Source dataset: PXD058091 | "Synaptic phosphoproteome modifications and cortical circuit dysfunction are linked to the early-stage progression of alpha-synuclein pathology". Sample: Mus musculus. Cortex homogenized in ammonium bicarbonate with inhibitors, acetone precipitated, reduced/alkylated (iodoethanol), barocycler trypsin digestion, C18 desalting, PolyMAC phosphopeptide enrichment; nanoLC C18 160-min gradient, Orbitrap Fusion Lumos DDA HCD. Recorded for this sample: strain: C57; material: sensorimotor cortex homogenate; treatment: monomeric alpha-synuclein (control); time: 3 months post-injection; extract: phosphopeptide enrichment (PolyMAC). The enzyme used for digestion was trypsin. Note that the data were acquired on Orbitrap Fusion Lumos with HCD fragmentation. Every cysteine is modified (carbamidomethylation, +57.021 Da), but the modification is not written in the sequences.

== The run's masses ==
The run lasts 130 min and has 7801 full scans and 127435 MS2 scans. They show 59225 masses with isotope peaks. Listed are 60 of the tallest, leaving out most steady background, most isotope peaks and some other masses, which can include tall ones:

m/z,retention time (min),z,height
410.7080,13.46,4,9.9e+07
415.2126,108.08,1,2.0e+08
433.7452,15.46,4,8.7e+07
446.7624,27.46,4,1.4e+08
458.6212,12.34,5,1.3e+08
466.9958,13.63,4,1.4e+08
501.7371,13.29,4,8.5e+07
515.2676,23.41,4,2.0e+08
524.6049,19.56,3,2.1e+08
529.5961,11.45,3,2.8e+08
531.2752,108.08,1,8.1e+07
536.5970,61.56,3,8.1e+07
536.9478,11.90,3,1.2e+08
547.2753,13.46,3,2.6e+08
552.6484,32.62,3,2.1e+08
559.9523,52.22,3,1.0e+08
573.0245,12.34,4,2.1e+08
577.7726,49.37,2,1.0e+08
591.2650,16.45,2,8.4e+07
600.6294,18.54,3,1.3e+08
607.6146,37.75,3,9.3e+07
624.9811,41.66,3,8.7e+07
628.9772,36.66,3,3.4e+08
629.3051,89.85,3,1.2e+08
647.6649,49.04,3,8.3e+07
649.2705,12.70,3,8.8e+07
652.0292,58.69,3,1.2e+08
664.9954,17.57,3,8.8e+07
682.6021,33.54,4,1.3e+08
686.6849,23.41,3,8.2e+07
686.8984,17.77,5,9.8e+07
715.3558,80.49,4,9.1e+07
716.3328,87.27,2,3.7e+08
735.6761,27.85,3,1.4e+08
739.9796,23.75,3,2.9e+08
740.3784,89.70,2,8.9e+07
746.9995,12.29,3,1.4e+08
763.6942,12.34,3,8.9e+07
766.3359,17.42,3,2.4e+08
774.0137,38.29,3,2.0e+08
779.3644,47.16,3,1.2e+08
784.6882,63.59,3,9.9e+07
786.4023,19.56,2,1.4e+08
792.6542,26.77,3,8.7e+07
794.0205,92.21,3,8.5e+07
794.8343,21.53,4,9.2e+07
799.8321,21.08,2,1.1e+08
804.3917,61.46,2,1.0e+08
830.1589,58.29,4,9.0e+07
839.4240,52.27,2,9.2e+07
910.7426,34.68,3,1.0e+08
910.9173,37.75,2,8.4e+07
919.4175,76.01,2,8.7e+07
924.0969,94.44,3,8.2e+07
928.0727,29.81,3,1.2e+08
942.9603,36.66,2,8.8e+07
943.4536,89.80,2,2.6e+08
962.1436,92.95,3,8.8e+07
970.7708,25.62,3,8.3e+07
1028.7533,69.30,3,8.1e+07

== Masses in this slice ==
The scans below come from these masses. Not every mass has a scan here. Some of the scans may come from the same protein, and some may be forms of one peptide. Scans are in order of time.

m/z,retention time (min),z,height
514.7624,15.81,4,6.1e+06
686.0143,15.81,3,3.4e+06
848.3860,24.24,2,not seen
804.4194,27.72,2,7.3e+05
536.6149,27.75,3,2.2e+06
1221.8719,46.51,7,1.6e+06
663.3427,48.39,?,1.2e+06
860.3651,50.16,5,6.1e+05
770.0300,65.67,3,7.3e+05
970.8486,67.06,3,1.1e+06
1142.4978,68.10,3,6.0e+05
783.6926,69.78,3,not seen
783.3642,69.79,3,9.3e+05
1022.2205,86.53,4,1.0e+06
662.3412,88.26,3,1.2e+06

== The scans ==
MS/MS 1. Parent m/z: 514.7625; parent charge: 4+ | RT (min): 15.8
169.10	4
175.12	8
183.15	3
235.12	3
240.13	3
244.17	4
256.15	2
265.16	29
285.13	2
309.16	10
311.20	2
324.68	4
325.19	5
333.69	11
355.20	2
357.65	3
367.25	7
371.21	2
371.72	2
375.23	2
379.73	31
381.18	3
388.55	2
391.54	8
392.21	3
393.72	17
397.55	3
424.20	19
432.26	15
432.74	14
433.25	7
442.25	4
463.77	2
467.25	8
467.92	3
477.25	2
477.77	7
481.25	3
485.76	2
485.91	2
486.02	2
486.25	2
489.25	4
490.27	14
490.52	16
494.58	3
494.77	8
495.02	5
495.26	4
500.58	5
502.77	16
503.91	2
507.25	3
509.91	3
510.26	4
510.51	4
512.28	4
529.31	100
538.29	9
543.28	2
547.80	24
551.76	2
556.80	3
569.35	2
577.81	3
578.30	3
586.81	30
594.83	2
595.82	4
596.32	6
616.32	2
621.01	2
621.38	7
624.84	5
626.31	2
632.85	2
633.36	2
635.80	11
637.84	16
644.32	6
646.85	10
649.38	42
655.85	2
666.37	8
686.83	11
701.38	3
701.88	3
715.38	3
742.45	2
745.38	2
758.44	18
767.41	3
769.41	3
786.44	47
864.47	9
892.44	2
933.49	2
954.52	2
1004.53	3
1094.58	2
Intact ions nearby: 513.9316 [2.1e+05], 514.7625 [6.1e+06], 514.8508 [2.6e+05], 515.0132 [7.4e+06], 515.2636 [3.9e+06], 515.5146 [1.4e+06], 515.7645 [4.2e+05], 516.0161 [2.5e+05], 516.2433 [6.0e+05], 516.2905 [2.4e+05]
Peak assignments: [(529.31, "y5"), (786.44, "b7"), (649.38, "b6"), (586.81, "y12-H3PO4^2"), (265.16, "y5^2"), (547.80, "b11-H3PO4^2"), (424.20, "y12^3"), (758.44, "a7"), (393.72, "b7^2"), (490.52, "p-H3PO4^4 isotope"), (502.77, "y10-H3PO4^2"), (432.26, "y4"), (490.27, "p-H3PO4^4"), (432.74, "y8^2"), (635.80, "y12^2"), (686.83, "b13-H2O^2"), (333.69, "y6^2"), (646.85, "b13-H3PO4^2"), (864.47, "y8"), (538.29, "y11-H3PO4^2"), (467.25, "y9-H3PO4^2"), (666.37, "y6"), (175.12, "y1"), (367.25, "b3"), (433.25, "b8-H2O^2"), (477.77, "b9^2"), (596.32, "b12-H3PO4^2"), (325.19, "b6^2"), (442.25, "b8^2"), (510.51, "p-NH3^4"), (510.26, "p-H2O^4"), (169.10, "int(PA)"), (512.28, "y5-NH3"), (324.68, "y6-H2O^2"), (509.91, "b14^3"), (1004.53, "y10-H3PO4"), (183.15, "a2"), (715.38, "b14-H3PO4^2"), (767.41, "y7"), (240.13, "int(PAA)"), (769.41, "b7-NH3"), (235.12, "int(HP)"), (954.52, "b9"), (355.20, "int(PGTV)"), (551.76, "y10^2"), (256.15, "y5-H2O^2"), (375.23, "y3"), (1094.58, "b11-H3PO4"), (933.49, "y9-H3PO4")]
Peptide candidates:
#1 PIRPGQHPAAS[Phospho]PTHPGTVR - 0.99
Protein: Kinesin-1 heavy chain (Kif5b, Q61768)

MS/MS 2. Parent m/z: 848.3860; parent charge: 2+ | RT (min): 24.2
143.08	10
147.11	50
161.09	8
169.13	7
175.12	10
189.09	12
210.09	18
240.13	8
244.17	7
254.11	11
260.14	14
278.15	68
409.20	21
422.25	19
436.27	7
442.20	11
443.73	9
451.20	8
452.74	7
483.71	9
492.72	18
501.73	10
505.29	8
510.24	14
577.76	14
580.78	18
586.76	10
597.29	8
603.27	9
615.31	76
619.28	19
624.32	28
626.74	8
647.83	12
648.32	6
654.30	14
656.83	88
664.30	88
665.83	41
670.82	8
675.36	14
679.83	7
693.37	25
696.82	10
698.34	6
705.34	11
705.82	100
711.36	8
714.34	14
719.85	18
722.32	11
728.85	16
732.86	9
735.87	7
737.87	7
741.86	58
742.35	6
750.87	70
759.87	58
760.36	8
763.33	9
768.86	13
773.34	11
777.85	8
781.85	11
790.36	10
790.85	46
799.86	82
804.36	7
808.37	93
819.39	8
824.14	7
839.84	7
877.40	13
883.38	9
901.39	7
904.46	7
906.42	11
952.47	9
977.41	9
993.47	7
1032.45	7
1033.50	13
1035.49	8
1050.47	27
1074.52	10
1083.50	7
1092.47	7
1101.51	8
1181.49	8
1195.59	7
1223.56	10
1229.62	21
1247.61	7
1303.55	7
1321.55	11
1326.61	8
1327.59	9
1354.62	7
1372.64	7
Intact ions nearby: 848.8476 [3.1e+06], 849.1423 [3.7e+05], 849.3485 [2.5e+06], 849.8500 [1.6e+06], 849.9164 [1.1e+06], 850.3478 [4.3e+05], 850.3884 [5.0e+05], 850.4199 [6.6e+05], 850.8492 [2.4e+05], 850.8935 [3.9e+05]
Peak assignments: [(1050.47, "y11"), (619.28, "y6"), (714.34, "y7-H2O"), (877.40, "b9"), (442.20, "b4-H2O"), (906.42, "y9"), (773.34, "b8-NH3"), (790.36, "b8"), (175.12, "y1"), (819.39, "y8"), (993.47, "y10"), (1032.45, "y11-H2O")]
Peptide candidates:
#1 SDKESVGSSSLGNEGSR - 0.40
Protein: OTU domain-containing protein 7B (Otud7b, B2RUR8), if the peptide is right

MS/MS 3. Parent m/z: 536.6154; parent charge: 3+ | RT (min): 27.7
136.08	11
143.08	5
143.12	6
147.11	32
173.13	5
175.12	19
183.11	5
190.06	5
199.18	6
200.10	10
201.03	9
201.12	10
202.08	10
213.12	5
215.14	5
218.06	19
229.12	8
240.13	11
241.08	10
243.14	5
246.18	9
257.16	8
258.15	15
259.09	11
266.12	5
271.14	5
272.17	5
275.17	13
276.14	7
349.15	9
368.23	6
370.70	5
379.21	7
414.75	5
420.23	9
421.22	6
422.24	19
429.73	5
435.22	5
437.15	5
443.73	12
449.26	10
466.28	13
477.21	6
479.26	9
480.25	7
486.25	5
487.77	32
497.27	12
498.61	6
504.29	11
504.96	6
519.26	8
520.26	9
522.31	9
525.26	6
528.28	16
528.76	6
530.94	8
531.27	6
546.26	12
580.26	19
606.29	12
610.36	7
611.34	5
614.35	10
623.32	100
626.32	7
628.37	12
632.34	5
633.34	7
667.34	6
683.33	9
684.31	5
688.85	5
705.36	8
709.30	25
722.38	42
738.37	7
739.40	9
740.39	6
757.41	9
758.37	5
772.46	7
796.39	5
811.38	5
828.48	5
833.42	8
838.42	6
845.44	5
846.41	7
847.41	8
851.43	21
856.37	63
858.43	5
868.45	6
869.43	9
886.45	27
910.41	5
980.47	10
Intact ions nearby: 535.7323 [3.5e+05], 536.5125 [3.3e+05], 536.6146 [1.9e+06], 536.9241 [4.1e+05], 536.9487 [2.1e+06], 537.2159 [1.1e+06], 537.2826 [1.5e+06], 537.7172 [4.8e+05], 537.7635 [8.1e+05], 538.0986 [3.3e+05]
Peak assignments: [(623.32, "y5"), (722.38, "y6"), (147.11, "y1"), (886.45, "b7"), (851.43, "y7"), (422.24, "y3"), (258.15, "y2-NH3"), (275.17, "y2"), (628.37, "b5"), (443.73, "b7^2"), (606.29, "y5-NH3"), (259.09, "int(EE)"), (241.08, "int(EE-H2O)"), (980.47, "y8"), (201.12, "int(EV-CO)"), (202.08, "int(SN)"), (349.15, "int(SNF)"), (869.43, "b7-NH3"), (739.40, "b6-H2O"), (757.41, "b6"), (530.94, "p-NH3^3"), (705.36, "y6-NH3"), (229.12, "int(EV)"), (833.42, "y7-H2O"), (519.26, "y4-NH3"), (257.16, "y2-H2O"), (610.36, "b5-H2O"), (276.14, "int(FQ)"), (379.21, "b6^2"), (740.39, "b6-NH3"), (477.21, "int(SNFQ)"), (667.34, "b11^2"), (868.45, "b7-H2O"), (368.23, "b3-H2O"), (435.22, "b7-NH3^2"), (611.34, "b5-NH3"), (370.70, "b6-NH3^2")]
Peptide candidates:
#1 KKELEEEVSNFQK - 0.99
Protein: Septin-11 (Septin11, Q8C1B7)
Likely co-fragmented peptide: GCFECCIK, charge 2, m/z 537.22; its peaks: b2 218.06, y3 420.23, y4 580.26, y5 709.30, y6 856.37

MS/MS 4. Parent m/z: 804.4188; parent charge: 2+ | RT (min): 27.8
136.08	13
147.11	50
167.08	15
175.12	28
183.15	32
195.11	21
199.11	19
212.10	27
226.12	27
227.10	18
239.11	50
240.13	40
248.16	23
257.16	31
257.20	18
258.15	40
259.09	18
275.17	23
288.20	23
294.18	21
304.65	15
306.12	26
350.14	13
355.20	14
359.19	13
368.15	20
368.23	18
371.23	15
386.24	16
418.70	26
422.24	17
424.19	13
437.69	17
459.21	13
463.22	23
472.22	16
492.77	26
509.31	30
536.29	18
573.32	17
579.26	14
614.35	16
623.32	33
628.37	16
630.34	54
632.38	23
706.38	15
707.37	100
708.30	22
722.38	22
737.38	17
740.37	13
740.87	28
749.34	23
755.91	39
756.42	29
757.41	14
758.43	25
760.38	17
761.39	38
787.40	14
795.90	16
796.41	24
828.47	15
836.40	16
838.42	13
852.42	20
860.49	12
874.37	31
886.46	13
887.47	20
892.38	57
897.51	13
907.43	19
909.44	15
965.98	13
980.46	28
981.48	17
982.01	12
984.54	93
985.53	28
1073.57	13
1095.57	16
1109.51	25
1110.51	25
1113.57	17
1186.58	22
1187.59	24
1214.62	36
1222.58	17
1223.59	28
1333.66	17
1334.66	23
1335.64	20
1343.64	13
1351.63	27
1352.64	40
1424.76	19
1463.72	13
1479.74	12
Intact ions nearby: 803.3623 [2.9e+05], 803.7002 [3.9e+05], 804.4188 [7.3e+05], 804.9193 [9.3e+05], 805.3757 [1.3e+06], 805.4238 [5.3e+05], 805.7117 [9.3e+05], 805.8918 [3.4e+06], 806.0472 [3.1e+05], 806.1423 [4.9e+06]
Same neutral mass as scan 3, at another charge and at about the same time. The peaks in common include that scan's b6, b7, y1, y2, y3, y5, y6 and y8.
Peak assignments: [(147.11, "y1"), (1352.64, "y11 isotope"), (258.15, "y2-NH3"), (623.32, "y5"), (257.16, "y2-H2O"), (985.53, "b8"), (980.46, "y8"), (1351.63, "y11"), (1109.51, "y9"), (1187.59, "b10 isotope"), (1334.66, "b11 isotope"), (275.17, "y2"), (722.38, "y6"), (1186.58, "b10"), (257.20, "b2"), (368.23, "b3-H2O"), (536.29, "y4"), (422.24, "y3"), (1222.58, "y10"), (1333.66, "b11"), (628.37, "b5"), (386.24, "b3"), (795.90, "p-NH3^2"), (371.23, "int(KEL)"), (757.41, "b6"), (886.46, "b7"), (740.37, "y12^2"), (1479.74, "y12")]
Peptide candidates:
#1 KKELEEEVSNFQK - 0.99
Protein: Septin-11 (Septin11, Q8C1B7)

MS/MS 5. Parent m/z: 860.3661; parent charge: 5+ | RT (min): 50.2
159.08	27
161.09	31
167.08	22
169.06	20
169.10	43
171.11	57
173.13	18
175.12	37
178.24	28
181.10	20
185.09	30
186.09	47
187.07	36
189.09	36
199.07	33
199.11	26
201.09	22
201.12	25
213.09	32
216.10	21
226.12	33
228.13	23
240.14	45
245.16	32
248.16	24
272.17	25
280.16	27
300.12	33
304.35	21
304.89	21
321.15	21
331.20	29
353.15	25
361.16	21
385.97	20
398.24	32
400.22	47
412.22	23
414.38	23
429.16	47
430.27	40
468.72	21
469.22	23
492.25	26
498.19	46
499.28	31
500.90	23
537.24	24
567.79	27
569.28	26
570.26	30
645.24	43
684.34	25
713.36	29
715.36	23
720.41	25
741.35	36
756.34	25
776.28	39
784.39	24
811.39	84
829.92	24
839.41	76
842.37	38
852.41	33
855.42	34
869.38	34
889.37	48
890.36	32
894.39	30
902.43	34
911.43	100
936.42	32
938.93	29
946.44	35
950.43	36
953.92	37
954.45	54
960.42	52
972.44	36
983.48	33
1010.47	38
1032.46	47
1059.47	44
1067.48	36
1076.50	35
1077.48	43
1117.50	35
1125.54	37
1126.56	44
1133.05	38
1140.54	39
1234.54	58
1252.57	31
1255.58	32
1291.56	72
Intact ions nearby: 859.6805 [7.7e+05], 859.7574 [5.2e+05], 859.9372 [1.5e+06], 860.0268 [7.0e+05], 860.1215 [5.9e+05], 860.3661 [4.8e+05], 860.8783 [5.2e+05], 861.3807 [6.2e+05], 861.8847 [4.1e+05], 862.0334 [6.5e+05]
Peak assignments: -
Peptide candidates: unidentified

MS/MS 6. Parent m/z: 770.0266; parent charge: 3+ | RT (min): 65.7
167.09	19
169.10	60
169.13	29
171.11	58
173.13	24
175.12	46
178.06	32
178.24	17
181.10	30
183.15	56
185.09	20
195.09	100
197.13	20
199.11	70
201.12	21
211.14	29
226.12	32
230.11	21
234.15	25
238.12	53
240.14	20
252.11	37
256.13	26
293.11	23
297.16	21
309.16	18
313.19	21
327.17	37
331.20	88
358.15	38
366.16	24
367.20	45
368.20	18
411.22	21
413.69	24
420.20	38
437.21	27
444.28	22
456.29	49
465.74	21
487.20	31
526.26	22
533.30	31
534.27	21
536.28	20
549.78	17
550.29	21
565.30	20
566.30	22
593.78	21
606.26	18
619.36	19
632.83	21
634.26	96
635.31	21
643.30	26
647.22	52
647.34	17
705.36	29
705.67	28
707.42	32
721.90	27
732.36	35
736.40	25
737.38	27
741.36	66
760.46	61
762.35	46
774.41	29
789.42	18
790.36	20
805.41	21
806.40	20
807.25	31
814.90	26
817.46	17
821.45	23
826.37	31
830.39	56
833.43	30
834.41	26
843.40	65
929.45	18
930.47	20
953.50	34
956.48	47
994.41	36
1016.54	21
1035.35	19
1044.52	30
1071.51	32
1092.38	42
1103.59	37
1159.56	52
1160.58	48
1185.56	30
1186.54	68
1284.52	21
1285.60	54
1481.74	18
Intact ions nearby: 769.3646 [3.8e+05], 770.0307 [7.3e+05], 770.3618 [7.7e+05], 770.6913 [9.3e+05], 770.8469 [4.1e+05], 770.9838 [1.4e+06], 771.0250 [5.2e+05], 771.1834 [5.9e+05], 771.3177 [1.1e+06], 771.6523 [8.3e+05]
Peak assignments: [(331.20, "y3"), (760.46, "y7"), (647.22, "b5"), (1092.38, "b9"), (420.20, "b4-H3PO4"), (1103.59, "y10"), (252.11, "b2"), (994.41, "b9-H3PO4"), (807.25, "b6"), (234.15, "y2"), (444.28, "y4"), (313.19, "y3-H2O"), (1035.35, "b8")]
Peptide candidates:
#1 HNS[Phospho]VECLDGLDDISTKLPSK - 0.99
Protein: G protein-activated inward rectifier potassium channel 1 (Kcnj3, P63250)

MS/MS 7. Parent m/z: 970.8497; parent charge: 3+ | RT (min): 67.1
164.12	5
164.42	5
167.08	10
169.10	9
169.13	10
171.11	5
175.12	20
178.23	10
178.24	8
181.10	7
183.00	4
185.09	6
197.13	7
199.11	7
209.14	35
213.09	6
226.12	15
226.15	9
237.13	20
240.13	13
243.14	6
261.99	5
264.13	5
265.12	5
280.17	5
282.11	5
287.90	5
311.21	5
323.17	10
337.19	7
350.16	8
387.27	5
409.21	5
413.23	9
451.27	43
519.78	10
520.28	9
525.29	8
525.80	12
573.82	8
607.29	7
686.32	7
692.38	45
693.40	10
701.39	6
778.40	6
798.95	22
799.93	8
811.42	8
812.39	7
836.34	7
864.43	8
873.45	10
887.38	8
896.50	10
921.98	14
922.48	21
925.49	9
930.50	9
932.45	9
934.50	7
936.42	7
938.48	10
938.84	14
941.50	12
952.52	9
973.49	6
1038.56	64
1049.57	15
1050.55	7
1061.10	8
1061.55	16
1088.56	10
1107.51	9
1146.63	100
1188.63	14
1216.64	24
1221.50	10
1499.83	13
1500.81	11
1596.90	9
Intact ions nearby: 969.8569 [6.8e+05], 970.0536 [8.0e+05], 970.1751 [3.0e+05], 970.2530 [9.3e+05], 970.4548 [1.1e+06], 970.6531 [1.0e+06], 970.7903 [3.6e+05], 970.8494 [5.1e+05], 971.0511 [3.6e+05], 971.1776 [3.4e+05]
Peak assignments: [(1146.63, "y10"), (692.38, "b8-H3PO4"), (451.27, "int(PPQK)"), (1216.64, "b13-H3PO4"), (798.95, "y14^2"), (175.12, "y1"), (1049.57, "y9"), (1499.83, "y13"), (323.17, "int(QPP)"), (952.52, "y8"), (1596.90, "y14"), (413.23, "b5"), (525.29, "y9^2"), (573.82, "y10^2"), (934.50, "y8-H2O"), (387.27, "y3")]
Peptide candidates:
#1 GAAGRPLS[Phospho]PPTTQPPQKPPPSYFAIVR - 0.85
Protein: Glutamate receptor ionotropic, NMDA 2D (Grin2d, Q03391)

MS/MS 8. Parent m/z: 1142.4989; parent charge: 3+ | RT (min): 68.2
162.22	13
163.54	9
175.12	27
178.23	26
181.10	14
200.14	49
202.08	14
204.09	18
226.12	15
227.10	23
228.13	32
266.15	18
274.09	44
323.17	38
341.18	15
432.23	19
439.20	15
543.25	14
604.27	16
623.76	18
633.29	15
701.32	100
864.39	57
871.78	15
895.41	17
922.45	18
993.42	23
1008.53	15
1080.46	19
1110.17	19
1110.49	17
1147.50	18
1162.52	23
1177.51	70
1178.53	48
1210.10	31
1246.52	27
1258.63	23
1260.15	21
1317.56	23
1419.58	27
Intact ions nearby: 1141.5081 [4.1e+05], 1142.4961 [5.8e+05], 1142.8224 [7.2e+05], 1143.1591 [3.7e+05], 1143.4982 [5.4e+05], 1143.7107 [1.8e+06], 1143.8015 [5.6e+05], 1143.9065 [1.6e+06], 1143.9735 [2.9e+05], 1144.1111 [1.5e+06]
Peak assignments: [(701.32, "y6"), (1177.51, "y10"), (864.39, "y7"), (200.14, "a2"), (228.13, "b2"), (1246.52, "y11-H3PO4"), (175.12, "y1"), (993.42, "y8"), (1317.56, "y12-H3PO4"), (227.10, "int(PE)"), (1162.52, "y21-H3PO4^2"), (1080.46, "y9"), (623.76, "y11-H3PO4^2"), (604.27, "y5"), (439.20, "b4-NH3"), (543.25, "b5"), (202.08, "int(NS)"), (181.10, "y3^2")]
Peptide candidates:
#1 NLNNSNLFSPVNHDSEDLAS[Phospho]PSEYPENGER - 0.90
Protein: Nuclear pore complex protein Nup98-Nup96 (Nup98, Q6PFD9)

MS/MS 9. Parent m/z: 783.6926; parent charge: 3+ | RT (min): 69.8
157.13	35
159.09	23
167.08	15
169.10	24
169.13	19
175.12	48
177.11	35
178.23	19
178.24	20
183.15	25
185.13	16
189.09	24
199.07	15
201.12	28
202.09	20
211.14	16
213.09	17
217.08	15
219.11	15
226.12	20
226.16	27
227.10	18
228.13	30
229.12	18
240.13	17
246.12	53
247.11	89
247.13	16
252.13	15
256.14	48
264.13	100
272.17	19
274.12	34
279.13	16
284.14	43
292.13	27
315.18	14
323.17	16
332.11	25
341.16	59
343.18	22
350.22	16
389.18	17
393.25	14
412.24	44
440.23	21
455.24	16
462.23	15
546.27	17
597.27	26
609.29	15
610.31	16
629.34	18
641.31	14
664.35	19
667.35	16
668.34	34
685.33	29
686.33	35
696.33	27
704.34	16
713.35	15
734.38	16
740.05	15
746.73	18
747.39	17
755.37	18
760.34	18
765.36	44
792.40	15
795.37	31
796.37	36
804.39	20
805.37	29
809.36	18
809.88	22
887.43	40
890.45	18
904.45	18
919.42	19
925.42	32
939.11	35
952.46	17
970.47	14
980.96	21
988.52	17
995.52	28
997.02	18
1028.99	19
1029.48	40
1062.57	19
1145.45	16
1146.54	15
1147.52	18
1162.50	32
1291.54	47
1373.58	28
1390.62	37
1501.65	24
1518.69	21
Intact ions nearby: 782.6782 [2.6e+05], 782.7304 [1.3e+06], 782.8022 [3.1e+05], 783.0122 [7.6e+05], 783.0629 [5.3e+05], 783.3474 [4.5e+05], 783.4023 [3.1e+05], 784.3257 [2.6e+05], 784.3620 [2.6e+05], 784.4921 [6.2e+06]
Peak assignments: [(264.13, "a2"), (341.16, "int(PWG)"), (246.12, "y4-NH3^2"), (1291.54, "y10"), (1029.48, "y17^2 isotope"), (887.43, "y15^2"), (1390.62, "y11"), (274.12, "b2-H2O"), (1162.50, "y9"), (805.37, "y6"), (1373.58, "y11-NH3"), (292.13, "b2"), (1501.65, "y12-NH3"), (159.09, "immonium W"), (343.18, "int(WGV)"), (1518.69, "y12"), (440.23, "int(PWGV)"), (919.42, "y7"), (1028.99, "y17^2"), (809.36, "y13^2"), (389.18, "b3"), (1145.45, "y9-NH3"), (667.35, "int(PWGVVQ)"), (713.35, "b6-H2O"), (393.25, "y3")]
Peptide candidates:
#1 QYPWGVVQVENENHCDFVK at M+1 - 0.40
#2 QYPWGVVQ[Deamidated]VENENHCDFVK - 0.40
The extra dalton could be deamidation or an isotope peak.
Protein: Septin-11 (Septin11, Q8C1B7) (or a close relative), if the peptide is right

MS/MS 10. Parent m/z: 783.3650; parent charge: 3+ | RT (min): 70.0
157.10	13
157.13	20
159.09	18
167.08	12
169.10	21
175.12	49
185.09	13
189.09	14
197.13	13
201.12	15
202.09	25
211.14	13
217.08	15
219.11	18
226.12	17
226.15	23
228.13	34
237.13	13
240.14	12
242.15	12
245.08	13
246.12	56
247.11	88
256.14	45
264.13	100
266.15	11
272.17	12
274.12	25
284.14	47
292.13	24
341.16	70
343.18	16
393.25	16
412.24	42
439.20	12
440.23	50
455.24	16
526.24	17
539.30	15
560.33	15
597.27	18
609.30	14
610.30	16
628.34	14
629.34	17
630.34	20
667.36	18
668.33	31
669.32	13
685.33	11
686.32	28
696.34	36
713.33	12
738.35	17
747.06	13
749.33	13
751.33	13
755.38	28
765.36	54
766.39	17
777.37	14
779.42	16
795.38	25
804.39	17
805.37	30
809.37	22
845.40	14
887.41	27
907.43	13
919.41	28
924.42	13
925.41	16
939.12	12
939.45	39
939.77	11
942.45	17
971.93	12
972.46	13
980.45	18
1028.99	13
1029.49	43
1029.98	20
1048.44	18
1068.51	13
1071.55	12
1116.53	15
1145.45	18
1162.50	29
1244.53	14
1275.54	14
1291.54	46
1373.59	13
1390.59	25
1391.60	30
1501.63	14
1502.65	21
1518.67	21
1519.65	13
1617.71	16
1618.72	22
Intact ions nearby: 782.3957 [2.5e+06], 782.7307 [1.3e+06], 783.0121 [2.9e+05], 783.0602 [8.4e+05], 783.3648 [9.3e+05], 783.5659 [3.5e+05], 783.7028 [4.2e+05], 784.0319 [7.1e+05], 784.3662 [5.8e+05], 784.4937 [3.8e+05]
Peak assignments: [(264.13, "a2"), (341.16, "int(PWG)"), (246.12, "y4-NH3^2"), (440.23, "int(PWGV)"), (1291.54, "y10"), (1391.60, "y11 isotope"), (805.37, "y6"), (1162.50, "y9"), (919.41, "y7"), (686.32, "y17^3"), (887.41, "y15^2"), (1390.59, "y11"), (274.12, "b2-H2O"), (292.13, "b2"), (1618.72, "y13 isotope"), (809.37, "y13^2"), (1518.67, "y12"), (159.09, "immonium W"), (980.45, "y16^2"), (1048.44, "y8"), (1145.45, "y9-NH3"), (667.36, "int(PWGVVQ)"), (343.18, "int(WGV)"), (393.25, "y3"), (1617.71, "y13"), (539.30, "int(PWGVV)"), (1501.63, "y12-NH3"), (777.37, "p-H2O^3"), (1028.99, "y17^2"), (197.13, "y3^2"), (1373.59, "y11-NH3"), (751.33, "y12-NH3^2"), (971.93, "y16-NH3^2"), (713.33, "b6-H2O")]
Peptide candidates:
#1 QYPWGVVQVENENHCDFVK - 0.99
Protein: Septin-11 (Septin11, Q8C1B7) (or a close relative)

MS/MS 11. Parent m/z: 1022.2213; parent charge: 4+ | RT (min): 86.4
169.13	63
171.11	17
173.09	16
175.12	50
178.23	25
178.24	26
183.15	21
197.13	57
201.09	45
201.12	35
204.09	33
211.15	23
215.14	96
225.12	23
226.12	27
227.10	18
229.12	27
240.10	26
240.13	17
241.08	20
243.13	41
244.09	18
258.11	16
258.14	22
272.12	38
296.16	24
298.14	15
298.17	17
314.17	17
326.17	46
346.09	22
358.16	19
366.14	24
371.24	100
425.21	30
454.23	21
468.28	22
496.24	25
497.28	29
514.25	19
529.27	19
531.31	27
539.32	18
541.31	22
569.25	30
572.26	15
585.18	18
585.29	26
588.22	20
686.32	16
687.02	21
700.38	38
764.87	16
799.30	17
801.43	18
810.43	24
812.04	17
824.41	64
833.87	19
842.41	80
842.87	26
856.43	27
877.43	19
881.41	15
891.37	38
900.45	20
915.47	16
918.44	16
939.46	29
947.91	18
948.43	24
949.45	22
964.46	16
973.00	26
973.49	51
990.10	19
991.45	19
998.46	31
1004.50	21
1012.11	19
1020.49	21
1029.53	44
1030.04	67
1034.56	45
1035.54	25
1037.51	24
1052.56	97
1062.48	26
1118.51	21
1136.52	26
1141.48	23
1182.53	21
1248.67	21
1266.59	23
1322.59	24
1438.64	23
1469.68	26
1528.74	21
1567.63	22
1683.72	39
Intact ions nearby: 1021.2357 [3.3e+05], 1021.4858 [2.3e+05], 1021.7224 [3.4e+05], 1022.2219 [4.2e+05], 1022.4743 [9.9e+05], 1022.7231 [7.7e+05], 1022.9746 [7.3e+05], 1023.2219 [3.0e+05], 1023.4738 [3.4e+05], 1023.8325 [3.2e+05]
Peak assignments: [(371.24, "y3"), (1052.56, "b10"), (215.14, "a2"), (842.41, "b8"), (824.41, "b8-H2O"), (175.12, "y1"), (326.17, "int(PVE)"), (1034.56, "b10-H2O"), (243.13, "b2"), (1683.72, "y15-H3PO4"), (891.37, "y15^2"), (272.12, "int(AEA)"), (425.21, "b4-H2O"), (569.25, "int(PVEQD)"), (585.29, "b6"), (1035.54, "b10-NH3"), (496.24, "b5-H2O"), (1037.51, "y9-H3PO4"), (296.16, "b3-H2O"), (225.12, "b2-H2O"), (1567.63, "y13"), (468.28, "int(KEPL)"), (541.31, "y5-H3PO4"), (346.09, "int(DDD)"), (1248.67, "b12"), (1118.51, "y19^2"), (900.45, "y8-H3PO4"), (358.16, "int(DIE)"), (1012.11, "y26^3"), (514.25, "b5"), (947.91, "y16^2"), (314.17, "b3")]
Peptide candidates:
#1 ELAEAAKEPLPVEQDDDIEVIVDETSDHTEETS[Phospho]PVR - 0.55
#2 ELAEAAKEPLPVEQDDDIEVIVDETSDHTEET[Phospho]SPVR - 0.20
#3 ELAEAAKEPLPVEQDDDIEVIVDETS[Phospho]DHTEETSPVR - 0.05
#4 ELAEAAKEPLPVEQDDDIEVIVDET[Phospho]SDHTEETSPVR - 0.05
The doubt is over which residue is modified.
Protein: Autophagy-related protein 16-1 (Atg16l1, Q8C0J2)

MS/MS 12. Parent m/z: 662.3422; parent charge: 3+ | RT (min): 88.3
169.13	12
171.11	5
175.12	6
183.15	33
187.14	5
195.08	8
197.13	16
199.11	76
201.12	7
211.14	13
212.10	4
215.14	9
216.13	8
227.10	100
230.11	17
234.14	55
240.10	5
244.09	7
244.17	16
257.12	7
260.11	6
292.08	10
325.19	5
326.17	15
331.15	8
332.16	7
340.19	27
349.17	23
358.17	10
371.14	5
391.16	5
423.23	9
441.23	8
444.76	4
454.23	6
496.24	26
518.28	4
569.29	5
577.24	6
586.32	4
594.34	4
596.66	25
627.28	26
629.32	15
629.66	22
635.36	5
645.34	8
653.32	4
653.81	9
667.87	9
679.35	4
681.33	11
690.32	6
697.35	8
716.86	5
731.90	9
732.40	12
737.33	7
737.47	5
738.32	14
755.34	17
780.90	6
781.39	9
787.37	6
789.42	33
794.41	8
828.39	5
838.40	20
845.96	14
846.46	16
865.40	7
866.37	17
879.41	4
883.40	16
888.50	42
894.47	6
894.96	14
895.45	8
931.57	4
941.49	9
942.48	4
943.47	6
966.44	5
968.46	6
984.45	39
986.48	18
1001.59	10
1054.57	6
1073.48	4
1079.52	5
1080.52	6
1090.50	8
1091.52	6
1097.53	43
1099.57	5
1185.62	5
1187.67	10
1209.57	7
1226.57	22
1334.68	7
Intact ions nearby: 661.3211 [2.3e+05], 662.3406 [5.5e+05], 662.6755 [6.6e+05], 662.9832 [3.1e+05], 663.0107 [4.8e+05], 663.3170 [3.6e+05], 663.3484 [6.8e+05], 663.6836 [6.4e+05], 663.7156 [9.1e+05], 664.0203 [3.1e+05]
Peak assignments: [(888.50, "y9-H3PO4"), (789.42, "y15-H3PO4^2"), (629.66, "y17^3 isotope"), (838.40, "y15^2"), (986.48, "y9"), (846.46, "y16-H3PO4^2 isotope"), (197.13, "b2"), (244.17, "y2"), (326.17, "int(PLD)"), (629.32, "y17^3"), (845.96, "y16-H3PO4^2"), (169.13, "a2"), (732.40, "y14-H3PO4^2 isotope"), (1001.59, "y10-H3PO4"), (1187.67, "y11-H3PO4"), (731.90, "y14-H3PO4^2"), (781.39, "y14^2 isotope"), (667.87, "y12-H3PO4^2"), (244.09, "int(DGA)"), (454.23, "int(PLDGA)"), (780.90, "y14^2"), (943.47, "y17^2"), (635.36, "y7-H3PO4"), (1099.57, "y10"), (716.86, "y12^2"), (391.16, "int(DGAF)"), (594.34, "y11-H3PO4^2"), (444.76, "y9-H3PO4^2"), (518.28, "int(AFWI)")]
Peptide candidates:
#1 VPLDGAFWIPRPPAGS[Phospho]PK - 0.99
Protein: Cathepsin D (Gm49369, F6Y6L6)
Likely co-fragmented peptide: TQPTDEEMLFIYSHFK, charge 3, m/z 662.65; its peaks: b2 230.11, y5 681.33, y6 794.41, y7 941.49, y8 1054.57, y9 1185.62

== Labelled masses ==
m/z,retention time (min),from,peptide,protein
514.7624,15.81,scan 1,PIRPGQHPAAS[Phospho]PTHPGTVR,Kif5b
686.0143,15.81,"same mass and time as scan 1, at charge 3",PIRPGQHPAAS[Phospho]PTHPGTVR,Kif5b
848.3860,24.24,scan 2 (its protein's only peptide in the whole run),SDKESVGSSSLGNEGSR (only a guess),"Otud7b, if the peptide is right (rests on one peptide)"
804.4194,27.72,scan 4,KKELEEEVSNFQK,Septin11
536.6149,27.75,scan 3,KKELEEEVSNFQK,Septin11
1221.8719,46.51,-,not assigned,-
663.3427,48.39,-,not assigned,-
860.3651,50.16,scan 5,not assigned,-
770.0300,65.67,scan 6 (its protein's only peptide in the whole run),HNS[Phospho]VECLDGLDDISTKLPSK,Kcnj3 (rests on one peptide)
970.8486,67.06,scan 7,GAAGRPLS[Phospho]PPTTQPPQKPPPSYFAIVR,Grin2d
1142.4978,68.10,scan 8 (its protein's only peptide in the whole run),NLNNSNLFSPVNHDSEDLAS[Phospho]PSEYPENGER,Nup98 (rests on one peptide)
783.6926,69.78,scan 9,QYPWGVVQVENENHCDFVK at M+1 (only a guess),"Septin11 (or a close relative), if the peptide is right"
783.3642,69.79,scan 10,QYPWGVVQVENENHCDFVK,Septin11 (or a close relative)
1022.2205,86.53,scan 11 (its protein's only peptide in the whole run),ELAEAAKEPLPVEQDDDIEVIVDETSDHTEETS[Phospho]PVR (site uncertain),Atg16l1 (rests on one peptide)
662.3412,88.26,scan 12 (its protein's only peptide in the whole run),VPLDGAFWIPRPPAGS[Phospho]PK,Cathepsin D (F6Y6L6) (rests on one peptide)

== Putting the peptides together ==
- Scans 3, 4 and 10: 2 peptides of Septin-11 (Septin11, Q8C1B7). These scans cover residues 254-272 and 385-397 of its 431 residues. 1 of the peptides could also come from a close relative. Scan 9 may belong here too.